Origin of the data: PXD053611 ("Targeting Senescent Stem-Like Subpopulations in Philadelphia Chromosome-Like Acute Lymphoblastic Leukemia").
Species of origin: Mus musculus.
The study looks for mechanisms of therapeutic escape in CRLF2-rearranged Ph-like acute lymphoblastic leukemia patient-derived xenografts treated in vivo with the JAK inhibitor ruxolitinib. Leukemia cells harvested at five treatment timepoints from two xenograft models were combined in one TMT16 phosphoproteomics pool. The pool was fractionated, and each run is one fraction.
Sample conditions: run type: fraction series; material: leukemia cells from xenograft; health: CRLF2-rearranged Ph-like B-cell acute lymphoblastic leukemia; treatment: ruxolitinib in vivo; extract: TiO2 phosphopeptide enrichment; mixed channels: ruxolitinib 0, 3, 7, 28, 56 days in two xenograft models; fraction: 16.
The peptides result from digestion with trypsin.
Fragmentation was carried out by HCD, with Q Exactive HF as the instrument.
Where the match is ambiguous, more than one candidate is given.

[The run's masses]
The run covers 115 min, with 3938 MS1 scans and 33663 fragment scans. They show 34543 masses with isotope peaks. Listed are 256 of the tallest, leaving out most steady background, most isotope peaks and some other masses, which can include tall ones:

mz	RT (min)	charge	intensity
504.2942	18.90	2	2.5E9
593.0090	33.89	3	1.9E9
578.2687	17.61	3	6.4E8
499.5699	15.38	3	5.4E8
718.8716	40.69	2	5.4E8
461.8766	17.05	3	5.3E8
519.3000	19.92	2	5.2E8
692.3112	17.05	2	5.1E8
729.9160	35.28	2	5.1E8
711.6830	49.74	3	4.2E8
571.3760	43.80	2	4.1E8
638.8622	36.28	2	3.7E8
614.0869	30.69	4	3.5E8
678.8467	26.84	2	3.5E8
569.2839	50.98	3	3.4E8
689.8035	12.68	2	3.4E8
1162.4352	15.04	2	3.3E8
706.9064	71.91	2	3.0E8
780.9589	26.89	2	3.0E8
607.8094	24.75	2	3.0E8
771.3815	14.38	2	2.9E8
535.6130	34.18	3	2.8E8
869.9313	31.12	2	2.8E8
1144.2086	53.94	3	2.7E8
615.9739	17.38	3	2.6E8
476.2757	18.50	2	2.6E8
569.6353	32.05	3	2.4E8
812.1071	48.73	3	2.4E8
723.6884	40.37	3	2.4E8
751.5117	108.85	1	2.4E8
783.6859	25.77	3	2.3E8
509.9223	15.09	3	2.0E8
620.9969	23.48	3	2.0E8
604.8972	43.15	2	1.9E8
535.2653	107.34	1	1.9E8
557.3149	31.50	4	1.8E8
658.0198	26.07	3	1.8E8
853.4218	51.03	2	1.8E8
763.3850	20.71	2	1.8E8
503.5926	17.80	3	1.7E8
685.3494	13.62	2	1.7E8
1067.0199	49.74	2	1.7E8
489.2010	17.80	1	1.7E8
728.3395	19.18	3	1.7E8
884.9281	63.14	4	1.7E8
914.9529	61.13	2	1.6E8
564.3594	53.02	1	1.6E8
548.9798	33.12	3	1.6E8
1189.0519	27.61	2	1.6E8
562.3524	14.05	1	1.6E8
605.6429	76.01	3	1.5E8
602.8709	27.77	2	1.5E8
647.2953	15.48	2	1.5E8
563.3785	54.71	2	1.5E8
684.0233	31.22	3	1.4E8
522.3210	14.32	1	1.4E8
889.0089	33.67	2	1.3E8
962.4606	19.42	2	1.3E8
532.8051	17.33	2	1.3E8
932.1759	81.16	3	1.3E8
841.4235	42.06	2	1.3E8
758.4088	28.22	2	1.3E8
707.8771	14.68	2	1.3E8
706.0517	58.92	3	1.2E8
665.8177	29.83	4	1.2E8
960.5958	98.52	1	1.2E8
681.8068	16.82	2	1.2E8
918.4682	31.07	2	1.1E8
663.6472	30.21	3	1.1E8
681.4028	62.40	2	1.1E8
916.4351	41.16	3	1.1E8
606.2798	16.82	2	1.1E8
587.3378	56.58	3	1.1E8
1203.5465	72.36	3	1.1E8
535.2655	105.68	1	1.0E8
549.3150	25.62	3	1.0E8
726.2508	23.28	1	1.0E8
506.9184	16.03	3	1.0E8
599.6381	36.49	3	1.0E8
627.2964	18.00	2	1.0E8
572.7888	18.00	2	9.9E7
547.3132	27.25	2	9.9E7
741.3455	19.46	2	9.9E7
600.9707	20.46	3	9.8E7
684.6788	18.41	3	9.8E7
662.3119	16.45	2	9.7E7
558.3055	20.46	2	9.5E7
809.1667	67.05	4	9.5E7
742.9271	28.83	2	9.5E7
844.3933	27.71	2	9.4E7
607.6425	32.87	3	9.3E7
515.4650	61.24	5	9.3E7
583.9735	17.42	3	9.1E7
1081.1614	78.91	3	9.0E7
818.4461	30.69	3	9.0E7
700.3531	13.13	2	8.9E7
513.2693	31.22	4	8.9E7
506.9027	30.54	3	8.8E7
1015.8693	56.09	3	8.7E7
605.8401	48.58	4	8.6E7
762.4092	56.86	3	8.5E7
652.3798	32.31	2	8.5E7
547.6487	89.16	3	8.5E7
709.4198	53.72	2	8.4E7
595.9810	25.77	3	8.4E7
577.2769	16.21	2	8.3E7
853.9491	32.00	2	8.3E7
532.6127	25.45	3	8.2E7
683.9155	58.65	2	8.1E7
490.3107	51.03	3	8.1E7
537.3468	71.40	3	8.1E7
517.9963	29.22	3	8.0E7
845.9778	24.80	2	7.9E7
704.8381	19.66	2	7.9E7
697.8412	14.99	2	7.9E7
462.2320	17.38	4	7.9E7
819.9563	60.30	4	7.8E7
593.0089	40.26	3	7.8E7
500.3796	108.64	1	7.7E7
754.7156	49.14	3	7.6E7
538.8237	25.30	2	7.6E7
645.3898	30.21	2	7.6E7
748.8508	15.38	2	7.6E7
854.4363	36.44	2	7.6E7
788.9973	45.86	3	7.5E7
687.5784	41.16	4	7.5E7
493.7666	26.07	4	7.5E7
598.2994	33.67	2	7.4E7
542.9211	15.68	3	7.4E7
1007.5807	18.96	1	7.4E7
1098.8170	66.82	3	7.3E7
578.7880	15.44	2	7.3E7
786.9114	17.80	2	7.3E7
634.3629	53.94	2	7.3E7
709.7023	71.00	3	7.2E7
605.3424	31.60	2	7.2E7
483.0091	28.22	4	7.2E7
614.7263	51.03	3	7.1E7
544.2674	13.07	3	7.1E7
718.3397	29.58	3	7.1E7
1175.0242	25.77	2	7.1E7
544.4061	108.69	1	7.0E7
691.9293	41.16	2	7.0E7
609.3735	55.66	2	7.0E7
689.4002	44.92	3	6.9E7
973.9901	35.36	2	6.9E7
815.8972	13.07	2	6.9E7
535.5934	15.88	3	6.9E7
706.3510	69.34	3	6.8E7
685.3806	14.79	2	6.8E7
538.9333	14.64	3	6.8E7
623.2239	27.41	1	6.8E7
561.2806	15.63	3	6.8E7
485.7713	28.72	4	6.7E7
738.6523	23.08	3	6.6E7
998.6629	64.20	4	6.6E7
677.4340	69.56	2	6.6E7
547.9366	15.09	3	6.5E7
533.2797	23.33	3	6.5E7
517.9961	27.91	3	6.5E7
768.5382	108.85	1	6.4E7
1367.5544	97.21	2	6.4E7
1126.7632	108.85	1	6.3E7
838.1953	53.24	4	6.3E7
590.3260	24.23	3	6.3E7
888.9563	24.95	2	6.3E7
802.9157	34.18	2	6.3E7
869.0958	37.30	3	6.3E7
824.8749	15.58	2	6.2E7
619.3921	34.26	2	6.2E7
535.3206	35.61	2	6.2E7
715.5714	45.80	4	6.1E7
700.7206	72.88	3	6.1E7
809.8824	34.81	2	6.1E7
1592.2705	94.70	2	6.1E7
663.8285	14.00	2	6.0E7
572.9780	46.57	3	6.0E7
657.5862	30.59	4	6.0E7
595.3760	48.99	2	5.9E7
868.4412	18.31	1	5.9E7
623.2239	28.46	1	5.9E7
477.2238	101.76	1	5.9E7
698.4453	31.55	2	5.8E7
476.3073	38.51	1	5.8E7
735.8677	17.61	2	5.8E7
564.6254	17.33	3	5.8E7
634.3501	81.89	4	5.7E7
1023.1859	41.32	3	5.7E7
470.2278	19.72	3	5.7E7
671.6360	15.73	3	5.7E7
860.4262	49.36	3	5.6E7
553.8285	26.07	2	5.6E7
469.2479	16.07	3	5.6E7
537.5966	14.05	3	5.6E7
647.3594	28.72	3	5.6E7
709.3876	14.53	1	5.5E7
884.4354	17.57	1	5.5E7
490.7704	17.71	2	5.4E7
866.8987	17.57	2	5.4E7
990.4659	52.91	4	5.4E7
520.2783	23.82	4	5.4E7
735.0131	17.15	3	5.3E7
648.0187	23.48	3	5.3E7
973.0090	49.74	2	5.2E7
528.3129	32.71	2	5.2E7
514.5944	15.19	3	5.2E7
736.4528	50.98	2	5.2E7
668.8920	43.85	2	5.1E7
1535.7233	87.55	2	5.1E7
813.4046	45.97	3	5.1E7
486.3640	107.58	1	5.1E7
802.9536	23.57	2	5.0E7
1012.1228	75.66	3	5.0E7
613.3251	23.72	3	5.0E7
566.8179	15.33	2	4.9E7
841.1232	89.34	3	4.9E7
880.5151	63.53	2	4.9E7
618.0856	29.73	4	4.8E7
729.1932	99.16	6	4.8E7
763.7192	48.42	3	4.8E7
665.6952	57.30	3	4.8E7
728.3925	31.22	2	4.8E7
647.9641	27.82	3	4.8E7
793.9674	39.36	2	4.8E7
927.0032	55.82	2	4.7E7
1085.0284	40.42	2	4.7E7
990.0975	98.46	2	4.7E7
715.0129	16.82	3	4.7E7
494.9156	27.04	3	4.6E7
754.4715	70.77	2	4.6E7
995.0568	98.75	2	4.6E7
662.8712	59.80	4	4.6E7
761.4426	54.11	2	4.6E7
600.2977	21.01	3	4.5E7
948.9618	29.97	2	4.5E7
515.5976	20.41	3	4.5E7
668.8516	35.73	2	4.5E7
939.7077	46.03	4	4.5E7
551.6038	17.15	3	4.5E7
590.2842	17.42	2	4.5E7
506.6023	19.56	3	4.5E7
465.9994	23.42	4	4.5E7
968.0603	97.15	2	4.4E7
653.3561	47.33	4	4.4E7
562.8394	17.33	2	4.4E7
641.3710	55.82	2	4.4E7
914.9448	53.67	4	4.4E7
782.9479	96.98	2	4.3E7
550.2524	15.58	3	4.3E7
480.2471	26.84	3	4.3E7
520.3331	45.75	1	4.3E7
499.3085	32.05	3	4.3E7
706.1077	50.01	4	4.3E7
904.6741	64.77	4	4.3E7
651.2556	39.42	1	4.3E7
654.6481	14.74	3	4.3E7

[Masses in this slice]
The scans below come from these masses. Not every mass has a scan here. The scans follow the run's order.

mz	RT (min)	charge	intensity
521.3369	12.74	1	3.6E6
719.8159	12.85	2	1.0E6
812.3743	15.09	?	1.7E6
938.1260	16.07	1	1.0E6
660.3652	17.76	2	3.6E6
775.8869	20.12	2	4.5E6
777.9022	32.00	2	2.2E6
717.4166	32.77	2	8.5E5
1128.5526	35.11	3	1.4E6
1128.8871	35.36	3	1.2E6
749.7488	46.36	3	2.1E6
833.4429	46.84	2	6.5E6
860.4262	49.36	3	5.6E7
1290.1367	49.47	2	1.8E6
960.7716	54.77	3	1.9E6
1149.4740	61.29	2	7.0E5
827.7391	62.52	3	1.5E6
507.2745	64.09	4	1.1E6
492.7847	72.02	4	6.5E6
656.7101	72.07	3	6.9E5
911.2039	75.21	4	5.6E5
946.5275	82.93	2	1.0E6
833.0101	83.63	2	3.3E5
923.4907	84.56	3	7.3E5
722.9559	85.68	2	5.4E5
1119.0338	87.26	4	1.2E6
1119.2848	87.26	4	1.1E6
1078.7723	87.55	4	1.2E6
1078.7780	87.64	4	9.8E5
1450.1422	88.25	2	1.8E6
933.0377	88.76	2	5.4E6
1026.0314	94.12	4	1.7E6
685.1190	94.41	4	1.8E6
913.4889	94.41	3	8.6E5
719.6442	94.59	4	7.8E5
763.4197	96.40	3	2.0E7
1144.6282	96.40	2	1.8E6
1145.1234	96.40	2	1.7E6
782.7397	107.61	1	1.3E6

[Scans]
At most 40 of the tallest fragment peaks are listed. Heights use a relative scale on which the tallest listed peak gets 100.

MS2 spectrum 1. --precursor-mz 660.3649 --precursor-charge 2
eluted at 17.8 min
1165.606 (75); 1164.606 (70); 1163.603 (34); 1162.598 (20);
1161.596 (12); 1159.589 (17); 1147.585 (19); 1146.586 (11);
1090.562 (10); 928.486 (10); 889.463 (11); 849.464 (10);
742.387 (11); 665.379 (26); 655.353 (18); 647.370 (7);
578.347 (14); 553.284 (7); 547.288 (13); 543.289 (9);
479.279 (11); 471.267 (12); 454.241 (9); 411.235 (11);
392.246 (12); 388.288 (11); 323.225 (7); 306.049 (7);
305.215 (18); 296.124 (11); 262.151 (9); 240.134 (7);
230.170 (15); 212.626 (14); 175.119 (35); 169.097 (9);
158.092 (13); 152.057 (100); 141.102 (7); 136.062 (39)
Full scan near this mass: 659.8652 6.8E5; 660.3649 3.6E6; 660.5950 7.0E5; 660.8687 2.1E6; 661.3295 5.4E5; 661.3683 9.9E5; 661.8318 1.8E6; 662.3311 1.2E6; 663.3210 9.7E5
Best hit: (tmtpro)-SSVSPSPAAGR [almost certain, 99%]
Fragment annotation:
y1-NH3: 158.092
y1: 175.119
internal PAA: 240.134
whole tag: 305.215
b1: 392.246
y5-NH3: 454.241
y5: 471.267
b2: 479.279
b3: 578.347
b4-H2O: 647.370
y7: 655.353
b4: 665.379
y8: 742.387
b6: 849.464
y10: 928.486

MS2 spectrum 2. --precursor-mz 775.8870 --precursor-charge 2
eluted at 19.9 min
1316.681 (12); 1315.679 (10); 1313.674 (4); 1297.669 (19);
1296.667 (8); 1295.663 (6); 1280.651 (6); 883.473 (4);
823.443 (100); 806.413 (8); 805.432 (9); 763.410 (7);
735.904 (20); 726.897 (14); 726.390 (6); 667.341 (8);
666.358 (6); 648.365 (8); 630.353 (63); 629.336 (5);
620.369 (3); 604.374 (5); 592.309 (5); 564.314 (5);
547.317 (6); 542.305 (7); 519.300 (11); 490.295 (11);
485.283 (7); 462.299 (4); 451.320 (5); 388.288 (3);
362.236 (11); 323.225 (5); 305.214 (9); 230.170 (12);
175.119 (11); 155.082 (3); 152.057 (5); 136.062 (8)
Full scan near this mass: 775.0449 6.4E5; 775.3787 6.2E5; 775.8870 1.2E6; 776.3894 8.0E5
Best hit: (tmtpro)-GQGT(ph)PPSGPGVGR [almost certain, 99%]
Fragment annotation:
internal GP: 155.082
y1: 175.119
whole tag: 305.214
b1: 362.236
a2: 462.299
y5: 485.283
b2: 490.295
y6: 542.305
b3: 547.317
y7: 629.336
b4-H3PO4: 630.353
y8: 726.390
prec-H3PO4²⁺: 726.897
y9-H2O: 805.432
y9-NH3: 806.413
y9: 823.443

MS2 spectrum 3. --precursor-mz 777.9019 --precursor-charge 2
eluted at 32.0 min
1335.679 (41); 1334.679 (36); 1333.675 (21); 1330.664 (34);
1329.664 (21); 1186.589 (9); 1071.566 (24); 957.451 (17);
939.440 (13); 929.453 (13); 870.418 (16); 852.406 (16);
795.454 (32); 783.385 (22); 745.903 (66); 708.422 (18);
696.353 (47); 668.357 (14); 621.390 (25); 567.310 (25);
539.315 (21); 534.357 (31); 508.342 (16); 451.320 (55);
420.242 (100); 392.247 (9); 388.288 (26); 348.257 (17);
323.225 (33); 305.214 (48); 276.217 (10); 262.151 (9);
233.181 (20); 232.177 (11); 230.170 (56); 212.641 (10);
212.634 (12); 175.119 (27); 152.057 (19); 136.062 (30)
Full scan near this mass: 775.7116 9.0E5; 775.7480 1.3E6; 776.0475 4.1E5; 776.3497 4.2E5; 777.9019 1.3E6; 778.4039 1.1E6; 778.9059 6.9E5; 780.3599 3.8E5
Best hit: (tmtpro)-DFESSSM(ox)K(tmtpro) [almost certain, 99%]
Fragment annotation:
whole tag: 305.214
a1: 392.247
b1: 420.242
y1: 451.320
y2-CH4SO: 534.357
a2: 539.315
b2: 567.310
y3-CH4SO: 621.390
a3: 668.357
b3: 696.353
y4-CH4SO: 708.422
prec-CH4SO²⁺: 745.903
b4: 783.385
y5-CH4SO: 795.454
b5-H2O: 852.406
b5: 870.418
a6: 929.453
b6-H2O: 939.440
b6: 957.451
y7-CH4SO: 1071.566

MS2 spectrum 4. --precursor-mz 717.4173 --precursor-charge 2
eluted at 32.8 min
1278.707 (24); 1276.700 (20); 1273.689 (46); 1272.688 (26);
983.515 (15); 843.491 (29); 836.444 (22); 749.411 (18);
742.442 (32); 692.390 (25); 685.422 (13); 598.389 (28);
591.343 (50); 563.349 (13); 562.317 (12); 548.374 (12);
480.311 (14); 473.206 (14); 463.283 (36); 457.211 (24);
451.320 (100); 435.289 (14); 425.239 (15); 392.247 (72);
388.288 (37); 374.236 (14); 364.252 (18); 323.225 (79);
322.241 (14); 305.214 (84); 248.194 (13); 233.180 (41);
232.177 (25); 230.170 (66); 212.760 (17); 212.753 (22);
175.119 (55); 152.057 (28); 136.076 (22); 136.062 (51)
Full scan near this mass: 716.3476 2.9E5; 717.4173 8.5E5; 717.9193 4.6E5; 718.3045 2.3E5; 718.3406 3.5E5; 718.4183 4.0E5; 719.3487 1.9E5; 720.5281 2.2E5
Best hit: (tmtpro)-GTGATGSFK(tmtpro) [more likely than not, 75%]
Fragment annotation:
whole tag: 305.214
a2: 435.289
y1: 451.320
b2: 463.283
a4: 563.349
b4: 591.343
y2: 598.389
y3: 685.422
b5: 692.390
y4: 742.442
b6: 749.411
b7: 836.444
y5: 843.491
b8: 983.515

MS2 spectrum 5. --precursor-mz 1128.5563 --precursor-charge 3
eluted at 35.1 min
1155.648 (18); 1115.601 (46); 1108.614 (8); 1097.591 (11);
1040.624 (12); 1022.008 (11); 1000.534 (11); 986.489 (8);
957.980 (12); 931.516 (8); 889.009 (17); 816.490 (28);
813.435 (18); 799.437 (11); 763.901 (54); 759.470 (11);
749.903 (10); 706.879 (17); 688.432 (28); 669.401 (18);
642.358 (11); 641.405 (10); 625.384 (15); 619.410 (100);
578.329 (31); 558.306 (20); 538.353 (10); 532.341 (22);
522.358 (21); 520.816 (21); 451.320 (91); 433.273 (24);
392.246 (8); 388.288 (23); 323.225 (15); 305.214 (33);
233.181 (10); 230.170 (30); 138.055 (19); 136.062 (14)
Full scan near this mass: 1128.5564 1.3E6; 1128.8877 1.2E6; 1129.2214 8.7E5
Best hit: (tmtpro)-SK(tmtpro)TDDQENVSSDGAQPSDGAS(ph)PAK(tmtpro) [almost certain, 99%]
Fragment annotation:
whole tag: 305.214
b1: 392.246
y1: 451.320
b4²⁺: 520.816
y2: 522.358
y9-H3PO4²⁺: 558.306
b5²⁺: 578.329
y3: 619.410
b6²⁺: 642.358
y4-H3PO4: 688.432
b7²⁺: 706.879
y5-H3PO4: 759.470
b8²⁺: 763.901
b9²⁺: 813.435
y6-H3PO4: 816.490
y7-H3PO4: 931.516
b12²⁺: 957.980
b13²⁺: 986.489
b14²⁺: 1022.008
b4: 1040.624
y9-H3PO4: 1115.601
b5: 1155.648

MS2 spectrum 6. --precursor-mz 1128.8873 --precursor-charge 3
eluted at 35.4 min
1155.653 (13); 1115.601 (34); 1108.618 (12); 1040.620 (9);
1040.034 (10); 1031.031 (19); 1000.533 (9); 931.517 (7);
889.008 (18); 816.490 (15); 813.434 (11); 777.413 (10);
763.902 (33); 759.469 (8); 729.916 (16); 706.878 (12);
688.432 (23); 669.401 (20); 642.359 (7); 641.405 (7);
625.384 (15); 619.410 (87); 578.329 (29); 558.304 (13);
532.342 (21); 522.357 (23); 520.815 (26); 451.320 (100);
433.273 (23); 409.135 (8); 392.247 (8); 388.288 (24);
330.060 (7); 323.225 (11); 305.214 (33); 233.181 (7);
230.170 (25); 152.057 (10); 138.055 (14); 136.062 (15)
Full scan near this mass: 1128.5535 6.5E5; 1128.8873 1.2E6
Best hit: (tmtpro)-SK(tmtpro)TDDQENVSSDGAQPSDGAS(ph)PAK(tmtpro) selected as M+1 [almost certain, 99%]
Fragment annotation:
whole tag: 305.214
b1: 392.247
y1: 451.320
b4²⁺: 520.815
y2: 522.357
y9-H3PO4²⁺: 558.304
b5²⁺: 578.329
y3: 619.410
b6²⁺: 642.359
y4-H3PO4: 688.432
b7²⁺: 706.878
y5-H3PO4: 759.469
b8²⁺: 763.902
b9²⁺: 813.434
y6-H3PO4: 816.490
y7-H3PO4: 931.517
b4: 1040.620
y9-H3PO4: 1115.601
b5: 1155.653

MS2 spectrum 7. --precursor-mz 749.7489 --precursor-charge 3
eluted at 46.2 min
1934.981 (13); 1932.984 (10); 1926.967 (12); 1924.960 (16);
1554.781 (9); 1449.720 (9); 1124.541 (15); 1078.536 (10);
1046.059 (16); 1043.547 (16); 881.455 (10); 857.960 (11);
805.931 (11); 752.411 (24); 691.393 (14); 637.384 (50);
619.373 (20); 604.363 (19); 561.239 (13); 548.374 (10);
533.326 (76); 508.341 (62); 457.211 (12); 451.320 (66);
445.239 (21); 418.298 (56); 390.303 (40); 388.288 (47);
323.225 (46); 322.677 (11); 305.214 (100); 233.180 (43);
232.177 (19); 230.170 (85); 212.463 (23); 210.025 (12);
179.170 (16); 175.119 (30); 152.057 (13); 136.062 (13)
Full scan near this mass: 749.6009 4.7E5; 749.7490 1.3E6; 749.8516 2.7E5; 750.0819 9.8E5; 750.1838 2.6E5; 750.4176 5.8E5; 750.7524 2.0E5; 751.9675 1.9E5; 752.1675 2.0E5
Best hit: (tmtpro)-IDASK(tmtpro)NEEDEGK(tmtpro) [almost certain, 99%]
Fragment annotation:
whole tag: 305.214
a1: 390.303
b1: 418.298
y1: 451.320
y2: 508.341
b2: 533.326
b3: 604.363
b6²⁺: 619.373
y3: 637.384
b4: 691.393
y4: 752.411
b9²⁺: 805.931
y10²⁺: 857.960
y5: 881.455
y7: 1124.541

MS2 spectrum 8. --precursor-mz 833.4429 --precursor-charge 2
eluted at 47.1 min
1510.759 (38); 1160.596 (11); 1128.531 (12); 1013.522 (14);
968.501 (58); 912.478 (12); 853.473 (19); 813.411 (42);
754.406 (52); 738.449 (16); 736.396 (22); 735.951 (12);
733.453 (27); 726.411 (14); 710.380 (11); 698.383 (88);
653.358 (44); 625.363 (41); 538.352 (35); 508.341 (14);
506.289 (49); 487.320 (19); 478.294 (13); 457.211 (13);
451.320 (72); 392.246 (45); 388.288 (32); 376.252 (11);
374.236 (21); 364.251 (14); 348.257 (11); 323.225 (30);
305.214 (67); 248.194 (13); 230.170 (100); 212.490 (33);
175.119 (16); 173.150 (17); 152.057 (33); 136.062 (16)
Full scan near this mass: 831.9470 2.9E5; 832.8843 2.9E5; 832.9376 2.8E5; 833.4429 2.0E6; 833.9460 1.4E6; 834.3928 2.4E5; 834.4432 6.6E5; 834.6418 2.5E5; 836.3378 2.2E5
Best hit: (tmtpro)-SNFTVDC(cam)SK(tmtpro) [almost certain, 99%]
Fragment annotation:
whole tag: 305.214
a1: 364.251
b1: 392.246
y1: 451.320
a2: 478.294
b2: 506.289
y2: 538.352
a3: 625.363
b3: 653.358
y3: 698.383
a4: 726.411
b4-H2O: 736.396
b4: 754.406
y4: 813.411
b5: 853.473
y5: 912.478
b6: 968.501
y6: 1013.522
b7: 1128.531
y7: 1160.596

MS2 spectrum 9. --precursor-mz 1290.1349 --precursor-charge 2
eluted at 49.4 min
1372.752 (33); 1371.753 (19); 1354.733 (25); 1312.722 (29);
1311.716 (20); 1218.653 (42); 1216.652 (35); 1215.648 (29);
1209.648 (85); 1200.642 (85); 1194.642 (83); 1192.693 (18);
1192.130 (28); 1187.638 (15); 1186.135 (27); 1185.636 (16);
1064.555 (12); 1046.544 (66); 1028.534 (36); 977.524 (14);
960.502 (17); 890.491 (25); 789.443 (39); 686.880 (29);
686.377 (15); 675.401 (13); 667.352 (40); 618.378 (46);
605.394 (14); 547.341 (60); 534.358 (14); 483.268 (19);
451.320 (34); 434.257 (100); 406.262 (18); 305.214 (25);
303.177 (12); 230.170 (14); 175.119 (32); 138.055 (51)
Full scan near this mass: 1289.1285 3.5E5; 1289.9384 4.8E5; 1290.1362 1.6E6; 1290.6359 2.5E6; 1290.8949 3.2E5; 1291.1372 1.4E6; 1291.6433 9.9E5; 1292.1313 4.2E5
Best hit: (tmtpro)-ELAGNTSSPPLSPGRPS(ph)PM(ox)QR [more likely than not, 80%]; else (tmtpro)-ELAGNTSSPPLS(ph)PGRPSPM(ox)QR [less likely, 15%]
Positional isomers that this scan does not fully resolve.
Fragment annotation, taking the likeliest candidate:
y1: 175.119
y2: 303.177
whole tag: 305.214
a1: 406.262
b1: 434.257
y4-CH4SO: 483.268
b2: 547.341
b3: 618.378
b4: 675.401
b5: 789.443
b6: 890.491
b7-NH3: 960.502
b7: 977.524
b8-H2O: 1046.544
b8: 1064.555
b11: 1371.753

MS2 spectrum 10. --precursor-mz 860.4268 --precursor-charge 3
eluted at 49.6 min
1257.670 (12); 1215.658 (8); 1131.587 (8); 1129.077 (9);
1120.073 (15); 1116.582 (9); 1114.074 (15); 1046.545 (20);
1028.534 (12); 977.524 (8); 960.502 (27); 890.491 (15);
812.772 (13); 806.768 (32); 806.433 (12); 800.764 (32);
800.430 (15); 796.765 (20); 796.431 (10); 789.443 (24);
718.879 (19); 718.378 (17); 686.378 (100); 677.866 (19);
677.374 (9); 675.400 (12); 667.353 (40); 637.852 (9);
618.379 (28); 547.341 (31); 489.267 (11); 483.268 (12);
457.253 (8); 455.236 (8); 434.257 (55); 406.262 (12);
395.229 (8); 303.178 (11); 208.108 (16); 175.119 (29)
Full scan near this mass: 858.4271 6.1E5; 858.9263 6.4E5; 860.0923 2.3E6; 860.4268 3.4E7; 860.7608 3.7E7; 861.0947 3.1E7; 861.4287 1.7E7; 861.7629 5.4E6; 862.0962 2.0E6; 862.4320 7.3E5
Best hit: (tmtpro)-ELAGNTSS(ph)PPLSPGRPSPM(ox)QR [highly likely, 90%]; else (tmtpro)-ELAGNTSSPPLSPGRPS(ph)PM(ox)QR [less likely, 5%]
Positional isomers that this scan does not fully resolve.
Fragment annotation, taking the likeliest candidate:
y1: 175.119
y2: 303.178
internal PPLS: 395.229
a1: 406.262
b1: 434.257
y4-CH4SO: 483.268
b2: 547.341
b3: 618.379
y6-CH4SO: 667.353
b4: 675.400
y13-CH4SO²⁺: 686.378
y13²⁺: 718.378
y13²⁺ M+1: 718.879
b5: 789.443
b6: 890.491
b7-NH3: 960.502
b7: 977.524
b8-H3PO4: 1046.545

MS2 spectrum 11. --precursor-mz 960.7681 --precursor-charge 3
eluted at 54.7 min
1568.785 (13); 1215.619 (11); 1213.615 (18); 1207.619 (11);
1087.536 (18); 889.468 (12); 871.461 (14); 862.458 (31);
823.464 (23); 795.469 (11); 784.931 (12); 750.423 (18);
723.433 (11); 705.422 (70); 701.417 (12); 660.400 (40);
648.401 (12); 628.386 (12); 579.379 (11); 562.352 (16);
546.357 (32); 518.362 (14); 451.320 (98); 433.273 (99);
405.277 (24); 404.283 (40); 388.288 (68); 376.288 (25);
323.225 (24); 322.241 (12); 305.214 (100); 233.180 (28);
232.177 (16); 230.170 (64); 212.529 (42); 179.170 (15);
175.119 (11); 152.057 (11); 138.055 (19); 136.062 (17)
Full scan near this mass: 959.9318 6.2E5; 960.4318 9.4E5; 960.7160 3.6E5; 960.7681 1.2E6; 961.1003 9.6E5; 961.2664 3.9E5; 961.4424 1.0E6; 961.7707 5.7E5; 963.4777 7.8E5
Best hit: (tmtpro)-QINYK(tmtpro)EDS(ph)ES(ph)DGS(ph)QK(tmtpro) [almost certain, 98%]
Fragment annotation:
whole tag: 305.214
a1: 405.277
b1: 433.273
y1: 451.320
a2: 518.362
b2: 546.357
y2-NH3: 562.352
y2: 579.379
b5²⁺: 628.386
y3-H3PO4: 648.401
b3: 660.400
y4-H3PO4: 705.422
b7²⁺: 750.423
b8-H3PO4²⁺: 784.931
a4: 795.469
b4: 823.464

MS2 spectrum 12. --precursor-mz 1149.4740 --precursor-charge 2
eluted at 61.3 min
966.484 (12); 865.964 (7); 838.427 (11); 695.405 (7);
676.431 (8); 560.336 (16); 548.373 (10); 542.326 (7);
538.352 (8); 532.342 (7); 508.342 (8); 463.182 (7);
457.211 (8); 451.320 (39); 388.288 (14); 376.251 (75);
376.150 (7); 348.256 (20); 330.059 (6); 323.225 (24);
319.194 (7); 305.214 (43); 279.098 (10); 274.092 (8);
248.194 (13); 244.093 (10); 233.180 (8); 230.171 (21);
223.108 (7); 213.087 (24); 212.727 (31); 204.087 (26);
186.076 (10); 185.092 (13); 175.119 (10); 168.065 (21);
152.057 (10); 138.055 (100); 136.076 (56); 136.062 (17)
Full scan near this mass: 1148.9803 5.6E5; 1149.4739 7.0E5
Best hit: no reliable match

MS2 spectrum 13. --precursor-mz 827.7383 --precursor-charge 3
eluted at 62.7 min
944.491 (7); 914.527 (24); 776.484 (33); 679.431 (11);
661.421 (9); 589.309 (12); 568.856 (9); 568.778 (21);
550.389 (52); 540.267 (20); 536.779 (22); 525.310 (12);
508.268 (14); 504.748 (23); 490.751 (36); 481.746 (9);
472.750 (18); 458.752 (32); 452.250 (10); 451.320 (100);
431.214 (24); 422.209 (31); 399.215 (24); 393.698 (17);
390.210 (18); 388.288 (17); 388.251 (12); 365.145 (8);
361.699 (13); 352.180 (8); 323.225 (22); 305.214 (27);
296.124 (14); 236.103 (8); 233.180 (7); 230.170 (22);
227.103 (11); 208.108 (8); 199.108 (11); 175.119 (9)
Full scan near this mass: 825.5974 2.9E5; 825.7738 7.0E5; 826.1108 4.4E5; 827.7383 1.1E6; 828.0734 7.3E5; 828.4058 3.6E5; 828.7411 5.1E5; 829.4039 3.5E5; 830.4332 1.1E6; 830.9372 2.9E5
Best hit: (tmtpro)-M(ox)HGGTGFAGIDSSS(ph)PEVK(tmtpro) [about even, 60%]; else (tmtpro)-M(ox)HGGTGFAGIDS(ph)SSPEVK(tmtpro) [less likely, 20%]; else (tmtpro)-M(ox)HGGTGFAGIDSS(ph)SPEVK(tmtpro) [less likely, 15%]
Positional isomers that this scan does not fully resolve.
Fragment annotation, taking the likeliest candidate:
internal PE-CO: 199.108
internal PE: 227.103
whole tag: 305.214
b4²⁺: 352.180
b5-H2O²⁺: 393.698
b6-H2O²⁺: 422.209
b6²⁺: 431.214
y1: 451.320
b1: 452.250
b7²⁺: 504.748
b2-CH4SO: 525.310
b8²⁺: 540.267
y2: 550.389
b9²⁺: 568.778
b2: 589.309
y3-H2O: 661.421
y3: 679.431
y4: 776.484
b7-CH4SO: 944.491

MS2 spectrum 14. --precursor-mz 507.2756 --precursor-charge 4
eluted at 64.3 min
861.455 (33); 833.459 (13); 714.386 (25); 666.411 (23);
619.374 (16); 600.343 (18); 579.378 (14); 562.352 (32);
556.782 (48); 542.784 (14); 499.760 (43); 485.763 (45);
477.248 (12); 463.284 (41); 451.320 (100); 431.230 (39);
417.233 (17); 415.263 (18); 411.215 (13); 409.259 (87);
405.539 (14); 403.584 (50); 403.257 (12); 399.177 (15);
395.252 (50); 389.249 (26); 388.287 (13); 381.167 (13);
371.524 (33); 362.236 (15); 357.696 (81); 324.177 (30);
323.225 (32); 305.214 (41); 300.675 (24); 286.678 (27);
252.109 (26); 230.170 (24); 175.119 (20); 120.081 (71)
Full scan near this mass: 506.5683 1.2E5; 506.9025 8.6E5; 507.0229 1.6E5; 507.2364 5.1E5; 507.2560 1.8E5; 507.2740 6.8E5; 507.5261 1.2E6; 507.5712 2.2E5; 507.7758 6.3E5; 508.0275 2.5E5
Best hit: (tmtpro)-GTHNFHNFTSQK(tmtpro) [almost certain, 99%]
Fragment annotation:
imm F: 120.081
internal HN: 252.109
b3²⁺: 300.675
whole tag: 305.214
b4²⁺: 357.696
b1: 362.236
b7³⁺: 371.524
internal HNF: 399.177
b5²⁺: 431.230
y1: 451.320
b2: 463.284
b6²⁺: 499.760
b7²⁺: 556.782
y2-NH3: 562.352
y2: 579.378
b3: 600.343
y3: 666.411
b4: 714.386
a5: 833.459
b5: 861.455

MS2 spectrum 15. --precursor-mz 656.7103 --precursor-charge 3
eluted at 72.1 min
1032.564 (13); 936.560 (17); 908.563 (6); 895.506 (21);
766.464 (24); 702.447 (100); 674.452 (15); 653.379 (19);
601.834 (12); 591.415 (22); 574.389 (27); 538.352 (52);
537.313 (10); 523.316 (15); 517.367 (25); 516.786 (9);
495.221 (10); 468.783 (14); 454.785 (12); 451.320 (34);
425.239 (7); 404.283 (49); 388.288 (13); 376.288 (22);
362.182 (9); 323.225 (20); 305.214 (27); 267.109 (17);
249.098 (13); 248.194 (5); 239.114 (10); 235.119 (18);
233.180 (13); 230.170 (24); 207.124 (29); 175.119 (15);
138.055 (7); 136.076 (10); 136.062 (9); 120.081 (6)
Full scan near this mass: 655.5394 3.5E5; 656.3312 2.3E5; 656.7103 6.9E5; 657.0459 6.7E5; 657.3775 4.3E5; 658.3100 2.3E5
Best hit: (tmtpro)-VLGQPHHELDSK(tmtpro) [almost certain, 99%]
Fragment annotation:
internal PH-CO: 207.124
internal PH: 235.119
internal HE-CO: 239.114
internal HE-H2O: 249.098
internal HE: 267.109
whole tag: 305.214
a1: 376.288
b1: 404.283
y1: 451.320
b6²⁺: 468.783
internal HELD: 495.221
y6²⁺: 516.786
b2: 517.367
b7²⁺: 537.313
y2: 538.352
b3: 574.389
b8²⁺: 601.834
y3: 653.379
a4: 674.452
b4: 702.447
y4: 766.464
y5: 895.506
a6: 908.563
b6: 936.560
y6: 1032.564

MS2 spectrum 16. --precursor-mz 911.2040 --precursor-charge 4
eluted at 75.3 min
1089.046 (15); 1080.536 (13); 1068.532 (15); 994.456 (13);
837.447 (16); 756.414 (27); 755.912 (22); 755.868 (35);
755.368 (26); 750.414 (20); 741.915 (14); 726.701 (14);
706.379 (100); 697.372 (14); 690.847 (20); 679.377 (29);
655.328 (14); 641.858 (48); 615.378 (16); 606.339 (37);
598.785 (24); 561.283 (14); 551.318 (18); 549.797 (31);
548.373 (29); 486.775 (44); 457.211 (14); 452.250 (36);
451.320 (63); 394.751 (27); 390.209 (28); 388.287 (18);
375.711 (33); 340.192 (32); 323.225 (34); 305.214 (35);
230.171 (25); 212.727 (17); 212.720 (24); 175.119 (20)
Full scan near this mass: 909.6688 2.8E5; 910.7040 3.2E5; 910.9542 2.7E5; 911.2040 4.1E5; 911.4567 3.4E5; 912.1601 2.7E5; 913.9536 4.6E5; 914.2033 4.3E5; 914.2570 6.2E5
Best hit: (tmtpro)-M(ox)VQASSQSLLPPAQDRPRS(ph)PVPSAFSDQSR selected as M+2 [about even, 55%]; else (tmtpro)-M(ox)VQASS(ph)QSLLPPAQDRPRSPVPSAFSDQSR selected as M+2 [less likely, 20%]; else (tmtpro)-M(ox)VQASSQS(ph)LLPPAQDRPRSPVPSAFSDQSR selected as M+2 [less likely, 10%]
Positional isomers that this scan does not fully resolve.
Fragment annotation, taking the likeliest candidate:
y1: 175.119
whole tag: 305.214
y3: 390.209
b1: 452.250
b2: 551.318
b3-CH4SO: 615.378
b3: 679.377
b4: 750.414
b5: 837.447
y9: 994.456
y20-H3PO4²⁺: 1089.046

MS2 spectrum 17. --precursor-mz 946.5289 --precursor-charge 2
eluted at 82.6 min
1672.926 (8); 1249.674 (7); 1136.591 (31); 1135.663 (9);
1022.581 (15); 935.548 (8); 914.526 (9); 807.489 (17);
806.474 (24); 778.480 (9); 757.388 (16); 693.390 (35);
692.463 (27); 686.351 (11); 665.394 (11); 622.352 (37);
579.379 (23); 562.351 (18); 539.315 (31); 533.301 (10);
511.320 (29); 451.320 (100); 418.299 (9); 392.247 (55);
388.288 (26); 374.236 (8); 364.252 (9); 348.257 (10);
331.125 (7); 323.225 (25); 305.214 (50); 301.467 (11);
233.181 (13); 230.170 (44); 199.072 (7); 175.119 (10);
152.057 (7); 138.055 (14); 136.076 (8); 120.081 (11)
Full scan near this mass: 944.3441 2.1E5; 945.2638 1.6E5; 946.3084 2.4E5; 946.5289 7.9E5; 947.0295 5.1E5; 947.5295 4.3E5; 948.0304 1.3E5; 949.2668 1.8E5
Best hit: (tmtpro)-SFM(ox)ALSQDIQK(tmtpro) [almost certain, 99%]
Fragment annotation:
imm F: 120.081
whole tag: 305.214
internal SQD: 331.125
a1: 364.252
b1: 392.247
y1: 451.320
a2: 511.320
b2: 539.315
y2-NH3: 562.351
y2: 579.379
b3-CH4SO: 622.352
b3: 686.351
y3: 692.463
b4-CH4SO: 693.390
b4: 757.388
b5-CH4SO: 806.474
y4: 807.489
prec-CH4SO²⁺: 914.526
y5: 935.548
y6: 1022.581
y7: 1135.663
b8-CH4SO: 1136.591
b9-CH4SO: 1249.674

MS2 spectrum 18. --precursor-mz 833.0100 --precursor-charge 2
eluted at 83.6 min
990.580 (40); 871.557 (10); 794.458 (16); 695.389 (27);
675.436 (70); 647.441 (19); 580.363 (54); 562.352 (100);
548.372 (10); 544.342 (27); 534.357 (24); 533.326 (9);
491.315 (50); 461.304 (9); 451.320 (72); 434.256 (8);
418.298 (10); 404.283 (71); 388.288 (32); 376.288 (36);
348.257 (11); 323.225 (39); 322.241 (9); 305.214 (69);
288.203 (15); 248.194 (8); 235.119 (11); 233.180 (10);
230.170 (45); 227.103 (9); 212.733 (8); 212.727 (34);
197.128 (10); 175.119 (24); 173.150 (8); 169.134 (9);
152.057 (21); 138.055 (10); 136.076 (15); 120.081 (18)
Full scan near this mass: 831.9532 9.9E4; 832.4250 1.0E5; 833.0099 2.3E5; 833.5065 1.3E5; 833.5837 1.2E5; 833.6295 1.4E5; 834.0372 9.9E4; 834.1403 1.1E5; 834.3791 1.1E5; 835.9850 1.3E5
Best hit: (tmtpro)-VSALPVVDEK(tmtpro) [almost certain, 99%]
Fragment annotation:
internal PV-CO: 169.134
internal PV: 197.128
whole tag: 305.214
a1: 376.288
b1: 404.283
y1: 451.320
b2: 491.315
a3: 534.357
b3-H2O: 544.342
b3: 562.352
y2: 580.363
a4: 647.441
b4: 675.436
y3: 695.389
y4: 794.458
b6: 871.557
y6: 990.580

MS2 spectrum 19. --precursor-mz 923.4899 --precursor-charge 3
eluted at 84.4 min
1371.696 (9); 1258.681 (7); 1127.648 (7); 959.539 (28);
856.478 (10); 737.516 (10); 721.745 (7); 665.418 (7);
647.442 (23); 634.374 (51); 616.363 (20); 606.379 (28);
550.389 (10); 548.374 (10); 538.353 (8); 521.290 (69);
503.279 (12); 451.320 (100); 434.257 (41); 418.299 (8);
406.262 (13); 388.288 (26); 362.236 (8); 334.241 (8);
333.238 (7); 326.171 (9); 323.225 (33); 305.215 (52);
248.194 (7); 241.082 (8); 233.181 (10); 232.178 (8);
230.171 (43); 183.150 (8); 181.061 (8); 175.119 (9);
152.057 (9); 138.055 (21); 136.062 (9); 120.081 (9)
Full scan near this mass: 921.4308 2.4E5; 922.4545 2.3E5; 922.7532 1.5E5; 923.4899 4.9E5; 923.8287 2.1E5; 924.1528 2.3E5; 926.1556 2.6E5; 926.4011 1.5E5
Best hit: (tmtpro)-ESLPLDLS(ph)DDQSNSK(tmtpro)K(tmtpro) [about even, 45%]; else (tmtpro)-ESLPLDLSDDQS(ph)NSK(tmtpro)K(tmtpro) [less likely, 30%]; else (tmtpro)-ESLPLDLSDDQSNS(ph)K(tmtpro)K(tmtpro) [less likely, 15%]
Positional isomers that this scan does not fully resolve.
Fragment annotation, taking the likeliest candidate:
whole tag: 305.215
internal PLD: 326.171
a1: 406.262
b1: 434.257
y1: 451.320
b2-H2O: 503.279
b2: 521.290
a3: 606.379
b3-H2O: 616.363
b3: 634.374
y10-H3PO4²⁺: 856.478
b6: 959.539
b10-H3PO4: 1371.696

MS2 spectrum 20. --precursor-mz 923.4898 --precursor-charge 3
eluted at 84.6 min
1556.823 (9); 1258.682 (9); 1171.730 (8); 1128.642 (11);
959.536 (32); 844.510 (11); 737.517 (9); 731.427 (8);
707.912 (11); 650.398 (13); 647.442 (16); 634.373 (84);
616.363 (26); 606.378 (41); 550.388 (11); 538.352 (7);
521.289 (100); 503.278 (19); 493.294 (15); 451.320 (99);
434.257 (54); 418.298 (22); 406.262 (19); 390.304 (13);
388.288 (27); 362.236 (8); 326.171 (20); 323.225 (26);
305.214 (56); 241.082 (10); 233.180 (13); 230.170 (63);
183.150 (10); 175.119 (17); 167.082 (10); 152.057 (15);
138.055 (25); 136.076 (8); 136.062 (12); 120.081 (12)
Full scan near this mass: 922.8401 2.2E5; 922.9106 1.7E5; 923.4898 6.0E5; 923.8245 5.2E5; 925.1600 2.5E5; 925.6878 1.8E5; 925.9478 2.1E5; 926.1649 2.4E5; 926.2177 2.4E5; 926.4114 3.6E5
Best hit: (tmtpro)-ESLPLDLS(ph)DDQSNSK(tmtpro)K(tmtpro) [almost certain, 99%]
Fragment annotation:
whole tag: 305.214
internal PLD: 326.171
a1: 406.262
b1: 434.257
y1: 451.320
a2: 493.294
b2-H2O: 503.278
b2: 521.289
a3: 606.378
b3-H2O: 616.363
b3: 634.373
y6²⁺: 650.398
y7²⁺: 707.912
b4: 731.427
b5: 844.510
b6: 959.536
y5: 1171.730

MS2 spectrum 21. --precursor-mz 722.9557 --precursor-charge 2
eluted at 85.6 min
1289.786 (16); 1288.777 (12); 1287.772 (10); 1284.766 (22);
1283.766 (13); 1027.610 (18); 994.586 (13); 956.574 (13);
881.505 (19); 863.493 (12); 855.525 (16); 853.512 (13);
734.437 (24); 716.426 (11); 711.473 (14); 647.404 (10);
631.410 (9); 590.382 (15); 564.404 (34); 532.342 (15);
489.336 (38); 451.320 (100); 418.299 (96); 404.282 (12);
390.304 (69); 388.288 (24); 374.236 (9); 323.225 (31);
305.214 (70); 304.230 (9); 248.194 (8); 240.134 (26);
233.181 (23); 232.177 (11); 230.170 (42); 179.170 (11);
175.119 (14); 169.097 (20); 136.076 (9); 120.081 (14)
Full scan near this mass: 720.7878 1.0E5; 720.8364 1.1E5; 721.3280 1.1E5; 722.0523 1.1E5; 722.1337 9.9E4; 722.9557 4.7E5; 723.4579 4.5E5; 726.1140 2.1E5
Best hit: (tmtpro)-IATGSFLK(tmtpro) [almost certain, 99%]
Fragment annotation:
imm F: 120.081
whole tag: 305.214
a1: 390.304
b1: 418.299
y1: 451.320
b2: 489.336
y2: 564.404
b3: 590.382
b4: 647.404
y3: 711.473
b5-H2O: 716.426
b5: 734.437
a6: 853.512
y5: 855.525
b6-H2O: 863.493
b6: 881.505
y6: 956.574
b7: 994.586
y7: 1027.610

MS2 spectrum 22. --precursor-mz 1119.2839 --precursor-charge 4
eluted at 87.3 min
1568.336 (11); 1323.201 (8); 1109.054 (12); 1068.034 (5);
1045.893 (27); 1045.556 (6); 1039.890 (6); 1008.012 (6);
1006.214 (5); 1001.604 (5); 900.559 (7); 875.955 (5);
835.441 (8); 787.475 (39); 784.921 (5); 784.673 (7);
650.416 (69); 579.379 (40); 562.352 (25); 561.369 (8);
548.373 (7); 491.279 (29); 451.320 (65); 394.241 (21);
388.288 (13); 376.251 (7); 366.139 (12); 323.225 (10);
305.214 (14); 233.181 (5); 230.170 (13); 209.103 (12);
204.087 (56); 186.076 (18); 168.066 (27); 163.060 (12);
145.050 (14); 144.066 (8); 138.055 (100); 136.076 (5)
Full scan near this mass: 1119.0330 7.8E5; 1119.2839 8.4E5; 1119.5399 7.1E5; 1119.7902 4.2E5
Best hit: none found

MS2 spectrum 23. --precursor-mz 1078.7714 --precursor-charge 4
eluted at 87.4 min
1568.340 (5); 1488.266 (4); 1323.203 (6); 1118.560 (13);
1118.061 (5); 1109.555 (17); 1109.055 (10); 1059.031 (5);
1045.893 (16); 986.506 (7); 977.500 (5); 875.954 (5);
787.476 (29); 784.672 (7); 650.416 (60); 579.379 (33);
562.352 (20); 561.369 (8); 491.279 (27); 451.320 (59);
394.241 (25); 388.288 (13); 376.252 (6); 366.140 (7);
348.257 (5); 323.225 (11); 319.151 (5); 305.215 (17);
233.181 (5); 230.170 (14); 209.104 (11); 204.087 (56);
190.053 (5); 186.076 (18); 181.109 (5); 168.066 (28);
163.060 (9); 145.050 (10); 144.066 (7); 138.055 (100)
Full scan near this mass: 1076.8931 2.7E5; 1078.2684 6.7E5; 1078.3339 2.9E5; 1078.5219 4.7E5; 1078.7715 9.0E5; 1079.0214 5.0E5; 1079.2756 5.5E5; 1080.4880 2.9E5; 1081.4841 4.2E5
Best hit: no peptide assigned

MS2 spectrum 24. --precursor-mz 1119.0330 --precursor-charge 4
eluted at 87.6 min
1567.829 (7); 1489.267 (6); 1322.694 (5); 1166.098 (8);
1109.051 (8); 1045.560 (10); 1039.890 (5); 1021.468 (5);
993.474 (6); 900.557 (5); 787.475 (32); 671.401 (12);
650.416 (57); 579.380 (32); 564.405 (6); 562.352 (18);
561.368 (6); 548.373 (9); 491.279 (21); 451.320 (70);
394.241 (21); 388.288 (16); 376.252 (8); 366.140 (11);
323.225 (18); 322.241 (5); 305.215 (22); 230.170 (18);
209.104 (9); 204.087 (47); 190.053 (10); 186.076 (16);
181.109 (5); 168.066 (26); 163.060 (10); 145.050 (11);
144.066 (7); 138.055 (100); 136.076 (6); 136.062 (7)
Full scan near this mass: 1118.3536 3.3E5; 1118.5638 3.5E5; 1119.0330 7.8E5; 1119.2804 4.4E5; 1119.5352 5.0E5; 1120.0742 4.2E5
Best hit: none found

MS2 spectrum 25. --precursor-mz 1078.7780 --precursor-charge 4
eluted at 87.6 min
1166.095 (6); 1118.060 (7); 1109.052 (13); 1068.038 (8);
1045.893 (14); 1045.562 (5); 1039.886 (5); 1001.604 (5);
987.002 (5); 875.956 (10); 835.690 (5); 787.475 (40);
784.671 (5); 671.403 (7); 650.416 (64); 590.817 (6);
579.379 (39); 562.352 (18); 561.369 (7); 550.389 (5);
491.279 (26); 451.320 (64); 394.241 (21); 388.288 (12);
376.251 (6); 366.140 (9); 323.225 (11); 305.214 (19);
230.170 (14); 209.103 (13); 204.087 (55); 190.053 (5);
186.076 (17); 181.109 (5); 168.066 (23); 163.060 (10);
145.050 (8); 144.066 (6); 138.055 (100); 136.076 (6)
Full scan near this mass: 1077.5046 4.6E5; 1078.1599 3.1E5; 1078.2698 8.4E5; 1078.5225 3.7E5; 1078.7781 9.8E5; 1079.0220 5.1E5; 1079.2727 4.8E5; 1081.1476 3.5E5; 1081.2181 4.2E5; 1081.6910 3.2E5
Best hit: not identified

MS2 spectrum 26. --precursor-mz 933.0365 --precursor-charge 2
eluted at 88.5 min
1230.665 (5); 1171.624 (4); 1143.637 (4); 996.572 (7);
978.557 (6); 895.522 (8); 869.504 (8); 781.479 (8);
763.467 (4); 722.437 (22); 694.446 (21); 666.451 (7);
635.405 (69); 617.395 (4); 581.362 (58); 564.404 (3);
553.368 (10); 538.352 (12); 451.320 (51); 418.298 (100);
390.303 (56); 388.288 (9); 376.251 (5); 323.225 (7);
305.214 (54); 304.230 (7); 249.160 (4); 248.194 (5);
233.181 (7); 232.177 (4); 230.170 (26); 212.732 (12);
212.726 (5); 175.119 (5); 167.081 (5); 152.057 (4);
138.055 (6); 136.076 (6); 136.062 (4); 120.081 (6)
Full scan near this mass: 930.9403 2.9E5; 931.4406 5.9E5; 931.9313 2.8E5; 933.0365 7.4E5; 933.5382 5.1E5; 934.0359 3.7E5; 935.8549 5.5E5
Best hit: (tmtpro)-IYISNTFSPSK(tmtpro) [almost certain, 99%]
Fragment annotation:
imm F: 120.081
imm Y: 136.076
whole tag: 305.214
a1: 390.303
b1: 418.298
y1: 451.320
y2: 538.352
a2: 553.368
b2: 581.362
y3-H2O: 617.395
y3: 635.405
a3: 666.451
b3: 694.446
y4: 722.437
b4-H2O: 763.467
b4: 781.479
y5: 869.504
b5: 895.522
b6-H2O: 978.557
b6: 996.572
b7: 1143.637
y8: 1171.624
b8: 1230.665

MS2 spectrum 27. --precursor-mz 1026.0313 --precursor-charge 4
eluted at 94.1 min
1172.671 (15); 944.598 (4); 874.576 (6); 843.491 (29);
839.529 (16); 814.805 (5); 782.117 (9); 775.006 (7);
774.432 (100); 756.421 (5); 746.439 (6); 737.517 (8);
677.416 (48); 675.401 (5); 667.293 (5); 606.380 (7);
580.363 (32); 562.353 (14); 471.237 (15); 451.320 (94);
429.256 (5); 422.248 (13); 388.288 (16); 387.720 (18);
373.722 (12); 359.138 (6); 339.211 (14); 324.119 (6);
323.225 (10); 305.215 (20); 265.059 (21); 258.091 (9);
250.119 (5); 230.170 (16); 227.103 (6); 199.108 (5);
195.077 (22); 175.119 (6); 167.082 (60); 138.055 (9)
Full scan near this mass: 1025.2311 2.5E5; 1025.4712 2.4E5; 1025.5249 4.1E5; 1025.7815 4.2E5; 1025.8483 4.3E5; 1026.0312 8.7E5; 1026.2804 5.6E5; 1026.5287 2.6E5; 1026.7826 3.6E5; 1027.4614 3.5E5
Best hit: (tmtpro)-K(tmtpro)HIK(tmtpro)EEPLS(ph)EEEPC(cam)TSTAVPS(ph)PEK(tmtpro) selected as M+2 [more likely than not, 65%]; else (tmtpro)-K(tmtpro)HIK(tmtpro)EEPLSEEEPC(cam)TS(ph)TAVPS(ph)PEK(tmtpro) selected as M+2 [less likely, 10%]; else (tmtpro)-K(tmtpro)HIK(tmtpro)EEPLSEEEPC(cam)TST(ph)AVPS(ph)PEK(tmtpro) selected as M+2 [less likely, 5%]; else (tmtpro)-K(tmtpro)HIK(tmtpro)EEPLSEEEPC(cam)T(ph)STAVPS(ph)PEK(tmtpro) selected as M+2 [less likely, 5%]
Positional isomers that this scan does not fully resolve.
Fragment annotation, taking the likeliest candidate:
internal EP-CO: 199.108
internal EP: 227.103
internal PC(cam): 258.091
internal PS(ph): 265.059
whole tag: 305.215
y3²⁺: 339.211
internal PC(cam)T: 359.138
y4-H3PO4²⁺: 373.722
y5-H3PO4²⁺: 422.248
y1: 451.320
y5²⁺: 471.237
y2-H2O: 562.353
y2: 580.363
y3: 677.416
b1: 737.517
y4-H3PO4: 746.439
b5²⁺: 775.006
b6²⁺: 839.529
y5-H3PO4: 843.491
b2: 874.576
b8²⁺: 944.598
b12-H3PO4²⁺: 1172.671

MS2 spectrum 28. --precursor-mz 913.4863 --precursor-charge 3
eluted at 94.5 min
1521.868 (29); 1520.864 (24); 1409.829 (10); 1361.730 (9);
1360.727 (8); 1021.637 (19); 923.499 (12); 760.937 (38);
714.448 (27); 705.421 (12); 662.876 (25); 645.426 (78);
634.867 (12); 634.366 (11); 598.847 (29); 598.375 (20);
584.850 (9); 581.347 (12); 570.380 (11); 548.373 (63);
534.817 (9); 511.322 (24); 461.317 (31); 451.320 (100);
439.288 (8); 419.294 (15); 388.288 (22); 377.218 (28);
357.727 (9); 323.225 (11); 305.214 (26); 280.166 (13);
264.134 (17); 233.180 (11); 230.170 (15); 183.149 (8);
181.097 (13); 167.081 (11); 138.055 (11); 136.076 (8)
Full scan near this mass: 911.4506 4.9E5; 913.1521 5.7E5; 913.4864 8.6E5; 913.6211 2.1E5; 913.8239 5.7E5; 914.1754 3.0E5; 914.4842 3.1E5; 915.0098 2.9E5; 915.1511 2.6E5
Best hit: (tmtpro)-RHPPLYQAGLT(ph)PPLS(ph)PPK(tmtpro) selected as M+1 [almost certain, 99%]
Fragment annotation:
imm Y: 136.076
whole tag: 305.214
y4-H3PO4²⁺: 357.727
y1: 451.320
b1: 461.317
y7-H3PO4²⁺: 511.322
b6²⁺: 534.817
y2: 548.373
a2: 570.380
b2-NH3: 581.347
b2: 598.375
b7²⁺: 598.847
b8²⁺: 634.366
b8²⁺ M+1: 634.867
y3: 645.426
b9²⁺: 662.876
y4-H3PO4: 714.448
b11-H3PO4²⁺: 760.937
y7-H3PO4: 1021.637
b11-H3PO4: 1520.864
b11-H3PO4 M+1: 1521.868

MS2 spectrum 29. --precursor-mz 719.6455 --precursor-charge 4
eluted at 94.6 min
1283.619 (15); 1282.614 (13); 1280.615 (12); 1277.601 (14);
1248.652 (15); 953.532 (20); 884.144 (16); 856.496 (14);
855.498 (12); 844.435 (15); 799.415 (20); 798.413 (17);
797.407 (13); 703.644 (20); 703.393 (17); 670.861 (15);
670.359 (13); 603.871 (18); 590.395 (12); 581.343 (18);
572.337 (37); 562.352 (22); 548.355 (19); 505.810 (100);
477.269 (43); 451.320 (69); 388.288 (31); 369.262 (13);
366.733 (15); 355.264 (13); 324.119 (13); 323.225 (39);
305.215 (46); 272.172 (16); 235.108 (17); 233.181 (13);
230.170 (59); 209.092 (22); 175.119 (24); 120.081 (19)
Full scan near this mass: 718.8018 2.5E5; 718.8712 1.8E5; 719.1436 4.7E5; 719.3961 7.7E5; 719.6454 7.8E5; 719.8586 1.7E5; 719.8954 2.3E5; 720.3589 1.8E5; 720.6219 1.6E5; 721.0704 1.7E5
Best hit: (tmtpro)-K(tmtpro)GTDIM(ox)YTGTLDC(cam)WRK(tmtpro) selected as M+2 [highly likely, 90%]
Fragment annotation:
whole tag: 305.215
b1²⁺: 369.262
y1: 451.320
y4²⁺: 477.269
b4²⁺: 505.810
b5²⁺: 562.352
y2-NH3: 590.395
y8²⁺: 670.359
y8²⁺ M+1: 670.861
y4: 953.532

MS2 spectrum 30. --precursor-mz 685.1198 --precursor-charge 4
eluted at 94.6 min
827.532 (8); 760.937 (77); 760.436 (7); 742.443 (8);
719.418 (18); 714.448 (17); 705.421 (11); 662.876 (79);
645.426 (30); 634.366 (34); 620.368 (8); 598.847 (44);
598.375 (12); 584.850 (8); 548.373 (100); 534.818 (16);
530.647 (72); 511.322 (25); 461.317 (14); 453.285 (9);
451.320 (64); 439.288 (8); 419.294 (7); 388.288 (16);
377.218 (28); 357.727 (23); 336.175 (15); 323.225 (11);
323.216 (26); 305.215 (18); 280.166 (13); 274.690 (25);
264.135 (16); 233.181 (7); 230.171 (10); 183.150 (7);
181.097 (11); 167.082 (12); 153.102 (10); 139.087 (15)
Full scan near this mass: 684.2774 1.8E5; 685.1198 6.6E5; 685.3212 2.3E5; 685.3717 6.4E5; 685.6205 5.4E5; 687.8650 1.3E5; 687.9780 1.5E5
Best hit: (tmtpro)-RHPPLYQAGLT(ph)PPLS(ph)PPK(tmtpro) [almost certain, 99%]
Fragment annotation:
y2²⁺: 274.690
whole tag: 305.215
y3²⁺: 323.216
y4-H3PO4²⁺: 357.727
y1: 451.320
b5²⁺: 453.285
b1: 461.317
y7-H3PO4²⁺: 511.322
b6²⁺: 534.818
y2: 548.373
b2: 598.375
b7²⁺: 598.847
b8²⁺: 634.366
y3: 645.426
b9²⁺: 662.876
y4-H3PO4: 714.448
b10²⁺: 719.418
b11-H3PO4²⁺: 760.937
y5-H3PO4: 827.532

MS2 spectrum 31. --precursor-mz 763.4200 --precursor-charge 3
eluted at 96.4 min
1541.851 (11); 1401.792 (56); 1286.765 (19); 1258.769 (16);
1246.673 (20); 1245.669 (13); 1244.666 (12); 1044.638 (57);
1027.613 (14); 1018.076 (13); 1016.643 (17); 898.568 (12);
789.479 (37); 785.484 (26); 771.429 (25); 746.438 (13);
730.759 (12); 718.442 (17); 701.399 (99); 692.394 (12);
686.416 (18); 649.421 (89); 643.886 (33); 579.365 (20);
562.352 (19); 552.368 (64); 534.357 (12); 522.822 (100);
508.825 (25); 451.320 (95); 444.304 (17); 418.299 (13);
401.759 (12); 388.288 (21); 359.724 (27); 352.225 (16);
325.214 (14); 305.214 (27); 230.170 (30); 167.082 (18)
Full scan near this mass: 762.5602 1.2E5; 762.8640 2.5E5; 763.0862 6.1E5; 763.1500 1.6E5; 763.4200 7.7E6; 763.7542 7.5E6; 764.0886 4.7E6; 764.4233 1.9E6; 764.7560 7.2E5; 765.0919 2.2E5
Best hit: (tmtpro)-LREVIEIEDAS(ph)PTK(tmtpro) [almost certain, 99%]
Fragment annotation:
whole tag: 305.214
y3²⁺: 325.214
b3²⁺: 352.225
y4-H3PO4²⁺: 359.724
b4²⁺: 401.759
b1: 418.299
y1: 451.320
b6²⁺: 522.822
y2-H2O: 534.357
y2: 552.368
b7²⁺: 579.365
b8²⁺: 643.886
y3: 649.421
b3-NH3: 686.416
b9-H2O²⁺: 692.394
b9²⁺: 701.399
y4-H3PO4: 718.442
prec-H3PO4³⁺: 730.759
b11-H3PO4²⁺: 771.429
b4-NH3: 785.484
y5-H3PO4: 789.479
b5-NH3: 898.568
a6: 1016.643
b6-NH3: 1027.613
b6: 1044.638
a8: 1258.769
b8: 1286.765
b9: 1401.792
b11-H3PO4: 1541.851

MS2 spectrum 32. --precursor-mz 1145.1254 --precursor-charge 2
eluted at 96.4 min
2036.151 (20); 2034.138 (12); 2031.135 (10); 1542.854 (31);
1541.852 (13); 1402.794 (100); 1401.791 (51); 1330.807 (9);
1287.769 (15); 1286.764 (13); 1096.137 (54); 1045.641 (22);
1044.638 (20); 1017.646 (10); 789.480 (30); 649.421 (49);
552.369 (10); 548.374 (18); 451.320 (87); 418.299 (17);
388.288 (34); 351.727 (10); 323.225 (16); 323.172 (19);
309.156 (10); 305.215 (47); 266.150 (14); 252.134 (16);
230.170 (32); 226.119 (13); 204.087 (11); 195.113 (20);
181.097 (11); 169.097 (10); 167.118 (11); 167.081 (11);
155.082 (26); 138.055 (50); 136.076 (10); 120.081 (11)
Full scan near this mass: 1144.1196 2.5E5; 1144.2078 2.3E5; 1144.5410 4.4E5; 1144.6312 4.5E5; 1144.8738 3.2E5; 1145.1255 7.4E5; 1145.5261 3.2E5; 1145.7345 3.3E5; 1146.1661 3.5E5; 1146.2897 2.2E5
Best hit: (tmtpro)-LREVIEIEDAS(ph)PTK(tmtpro) selected as M+1 [highly likely, 95%]
Fragment annotation:
whole tag: 305.215
b1: 418.299
y1: 451.320
y2: 552.369
y3: 649.421
y5-H3PO4: 789.480
b6: 1044.638
b6 M+1: 1045.641
b8: 1286.764
b8 M+1: 1287.769
b9: 1401.791
b9 M+1: 1402.794
b11-H3PO4: 1541.852
b11-H3PO4 M+1: 1542.854

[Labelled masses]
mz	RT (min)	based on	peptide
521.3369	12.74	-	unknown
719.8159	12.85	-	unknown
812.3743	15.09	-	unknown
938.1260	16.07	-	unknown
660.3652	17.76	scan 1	(tmtpro)-SSVSPSPAAGR
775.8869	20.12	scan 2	(tmtpro)-GQGT(ph)PPSGPGVGR
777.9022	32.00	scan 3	(tmtpro)-DFESSSM(ox)K(tmtpro)
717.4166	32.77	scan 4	(tmtpro)-GTGATGSFK(tmtpro) (uncertain)
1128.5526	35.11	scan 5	(tmtpro)-SK(tmtpro)TDDQENVSSDGAQPSDGAS(ph)PAK(tmtpro)
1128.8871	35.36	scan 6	(tmtpro)-SK(tmtpro)TDDQENVSSDGAQPSDGAS(ph)PAK(tmtpro) selected as M+1
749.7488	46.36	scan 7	(tmtpro)-IDASK(tmtpro)NEEDEGK(tmtpro)
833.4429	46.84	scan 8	(tmtpro)-SNFTVDC(cam)SK(tmtpro)
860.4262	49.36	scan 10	(tmtpro)-ELAGNTSS(ph)PPLSPGRPSPM(ox)QR (site uncertain)
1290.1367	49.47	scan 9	(tmtpro)-ELAGNTSSPPLSPGRPS(ph)PM(ox)QR (site uncertain)
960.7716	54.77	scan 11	(tmtpro)-QINYK(tmtpro)EDS(ph)ES(ph)DGS(ph)QK(tmtpro)
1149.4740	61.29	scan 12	unknown
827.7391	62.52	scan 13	(tmtpro)-M(ox)HGGTGFAGIDSSS(ph)PEVK(tmtpro) (site uncertain)
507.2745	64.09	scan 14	(tmtpro)-GTHNFHNFTSQK(tmtpro)
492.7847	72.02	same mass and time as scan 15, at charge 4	(tmtpro)-VLGQPHHELDSK(tmtpro)
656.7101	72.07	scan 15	(tmtpro)-VLGQPHHELDSK(tmtpro)
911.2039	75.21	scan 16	(tmtpro)-M(ox)VQASSQSLLPPAQDRPRS(ph)PVPSAFSDQSR selected as M+2 (site uncertain)
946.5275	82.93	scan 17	(tmtpro)-SFM(ox)ALSQDIQK(tmtpro)
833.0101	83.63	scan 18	(tmtpro)-VSALPVVDEK(tmtpro)
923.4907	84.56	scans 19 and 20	(tmtpro)-ESLPLDLS(ph)DDQSNSK(tmtpro)K(tmtpro)
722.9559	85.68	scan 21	(tmtpro)-IATGSFLK(tmtpro)
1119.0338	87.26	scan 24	unknown
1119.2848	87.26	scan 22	unknown
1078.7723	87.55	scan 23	unknown
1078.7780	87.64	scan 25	unknown
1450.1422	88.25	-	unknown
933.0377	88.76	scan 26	(tmtpro)-IYISNTFSPSK(tmtpro)
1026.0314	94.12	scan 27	(tmtpro)-K(tmtpro)HIK(tmtpro)EEPLS(ph)EEEPC(cam)TSTAVPS(ph)PEK(tmtpro) selected as M+2 (site uncertain)
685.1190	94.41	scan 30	(tmtpro)-RHPPLYQAGLT(ph)PPLS(ph)PPK(tmtpro)
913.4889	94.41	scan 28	(tmtpro)-RHPPLYQAGLT(ph)PPLS(ph)PPK(tmtpro) selected as M+1
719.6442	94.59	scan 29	(tmtpro)-K(tmtpro)GTDIM(ox)YTGTLDC(cam)WRK(tmtpro) selected as M+2
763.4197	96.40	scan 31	(tmtpro)-LREVIEIEDAS(ph)PTK(tmtpro)
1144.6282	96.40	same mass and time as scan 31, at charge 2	(tmtpro)-LREVIEIEDAS(ph)PTK(tmtpro)
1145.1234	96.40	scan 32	(tmtpro)-LREVIEIEDAS(ph)PTK(tmtpro) selected as M+1
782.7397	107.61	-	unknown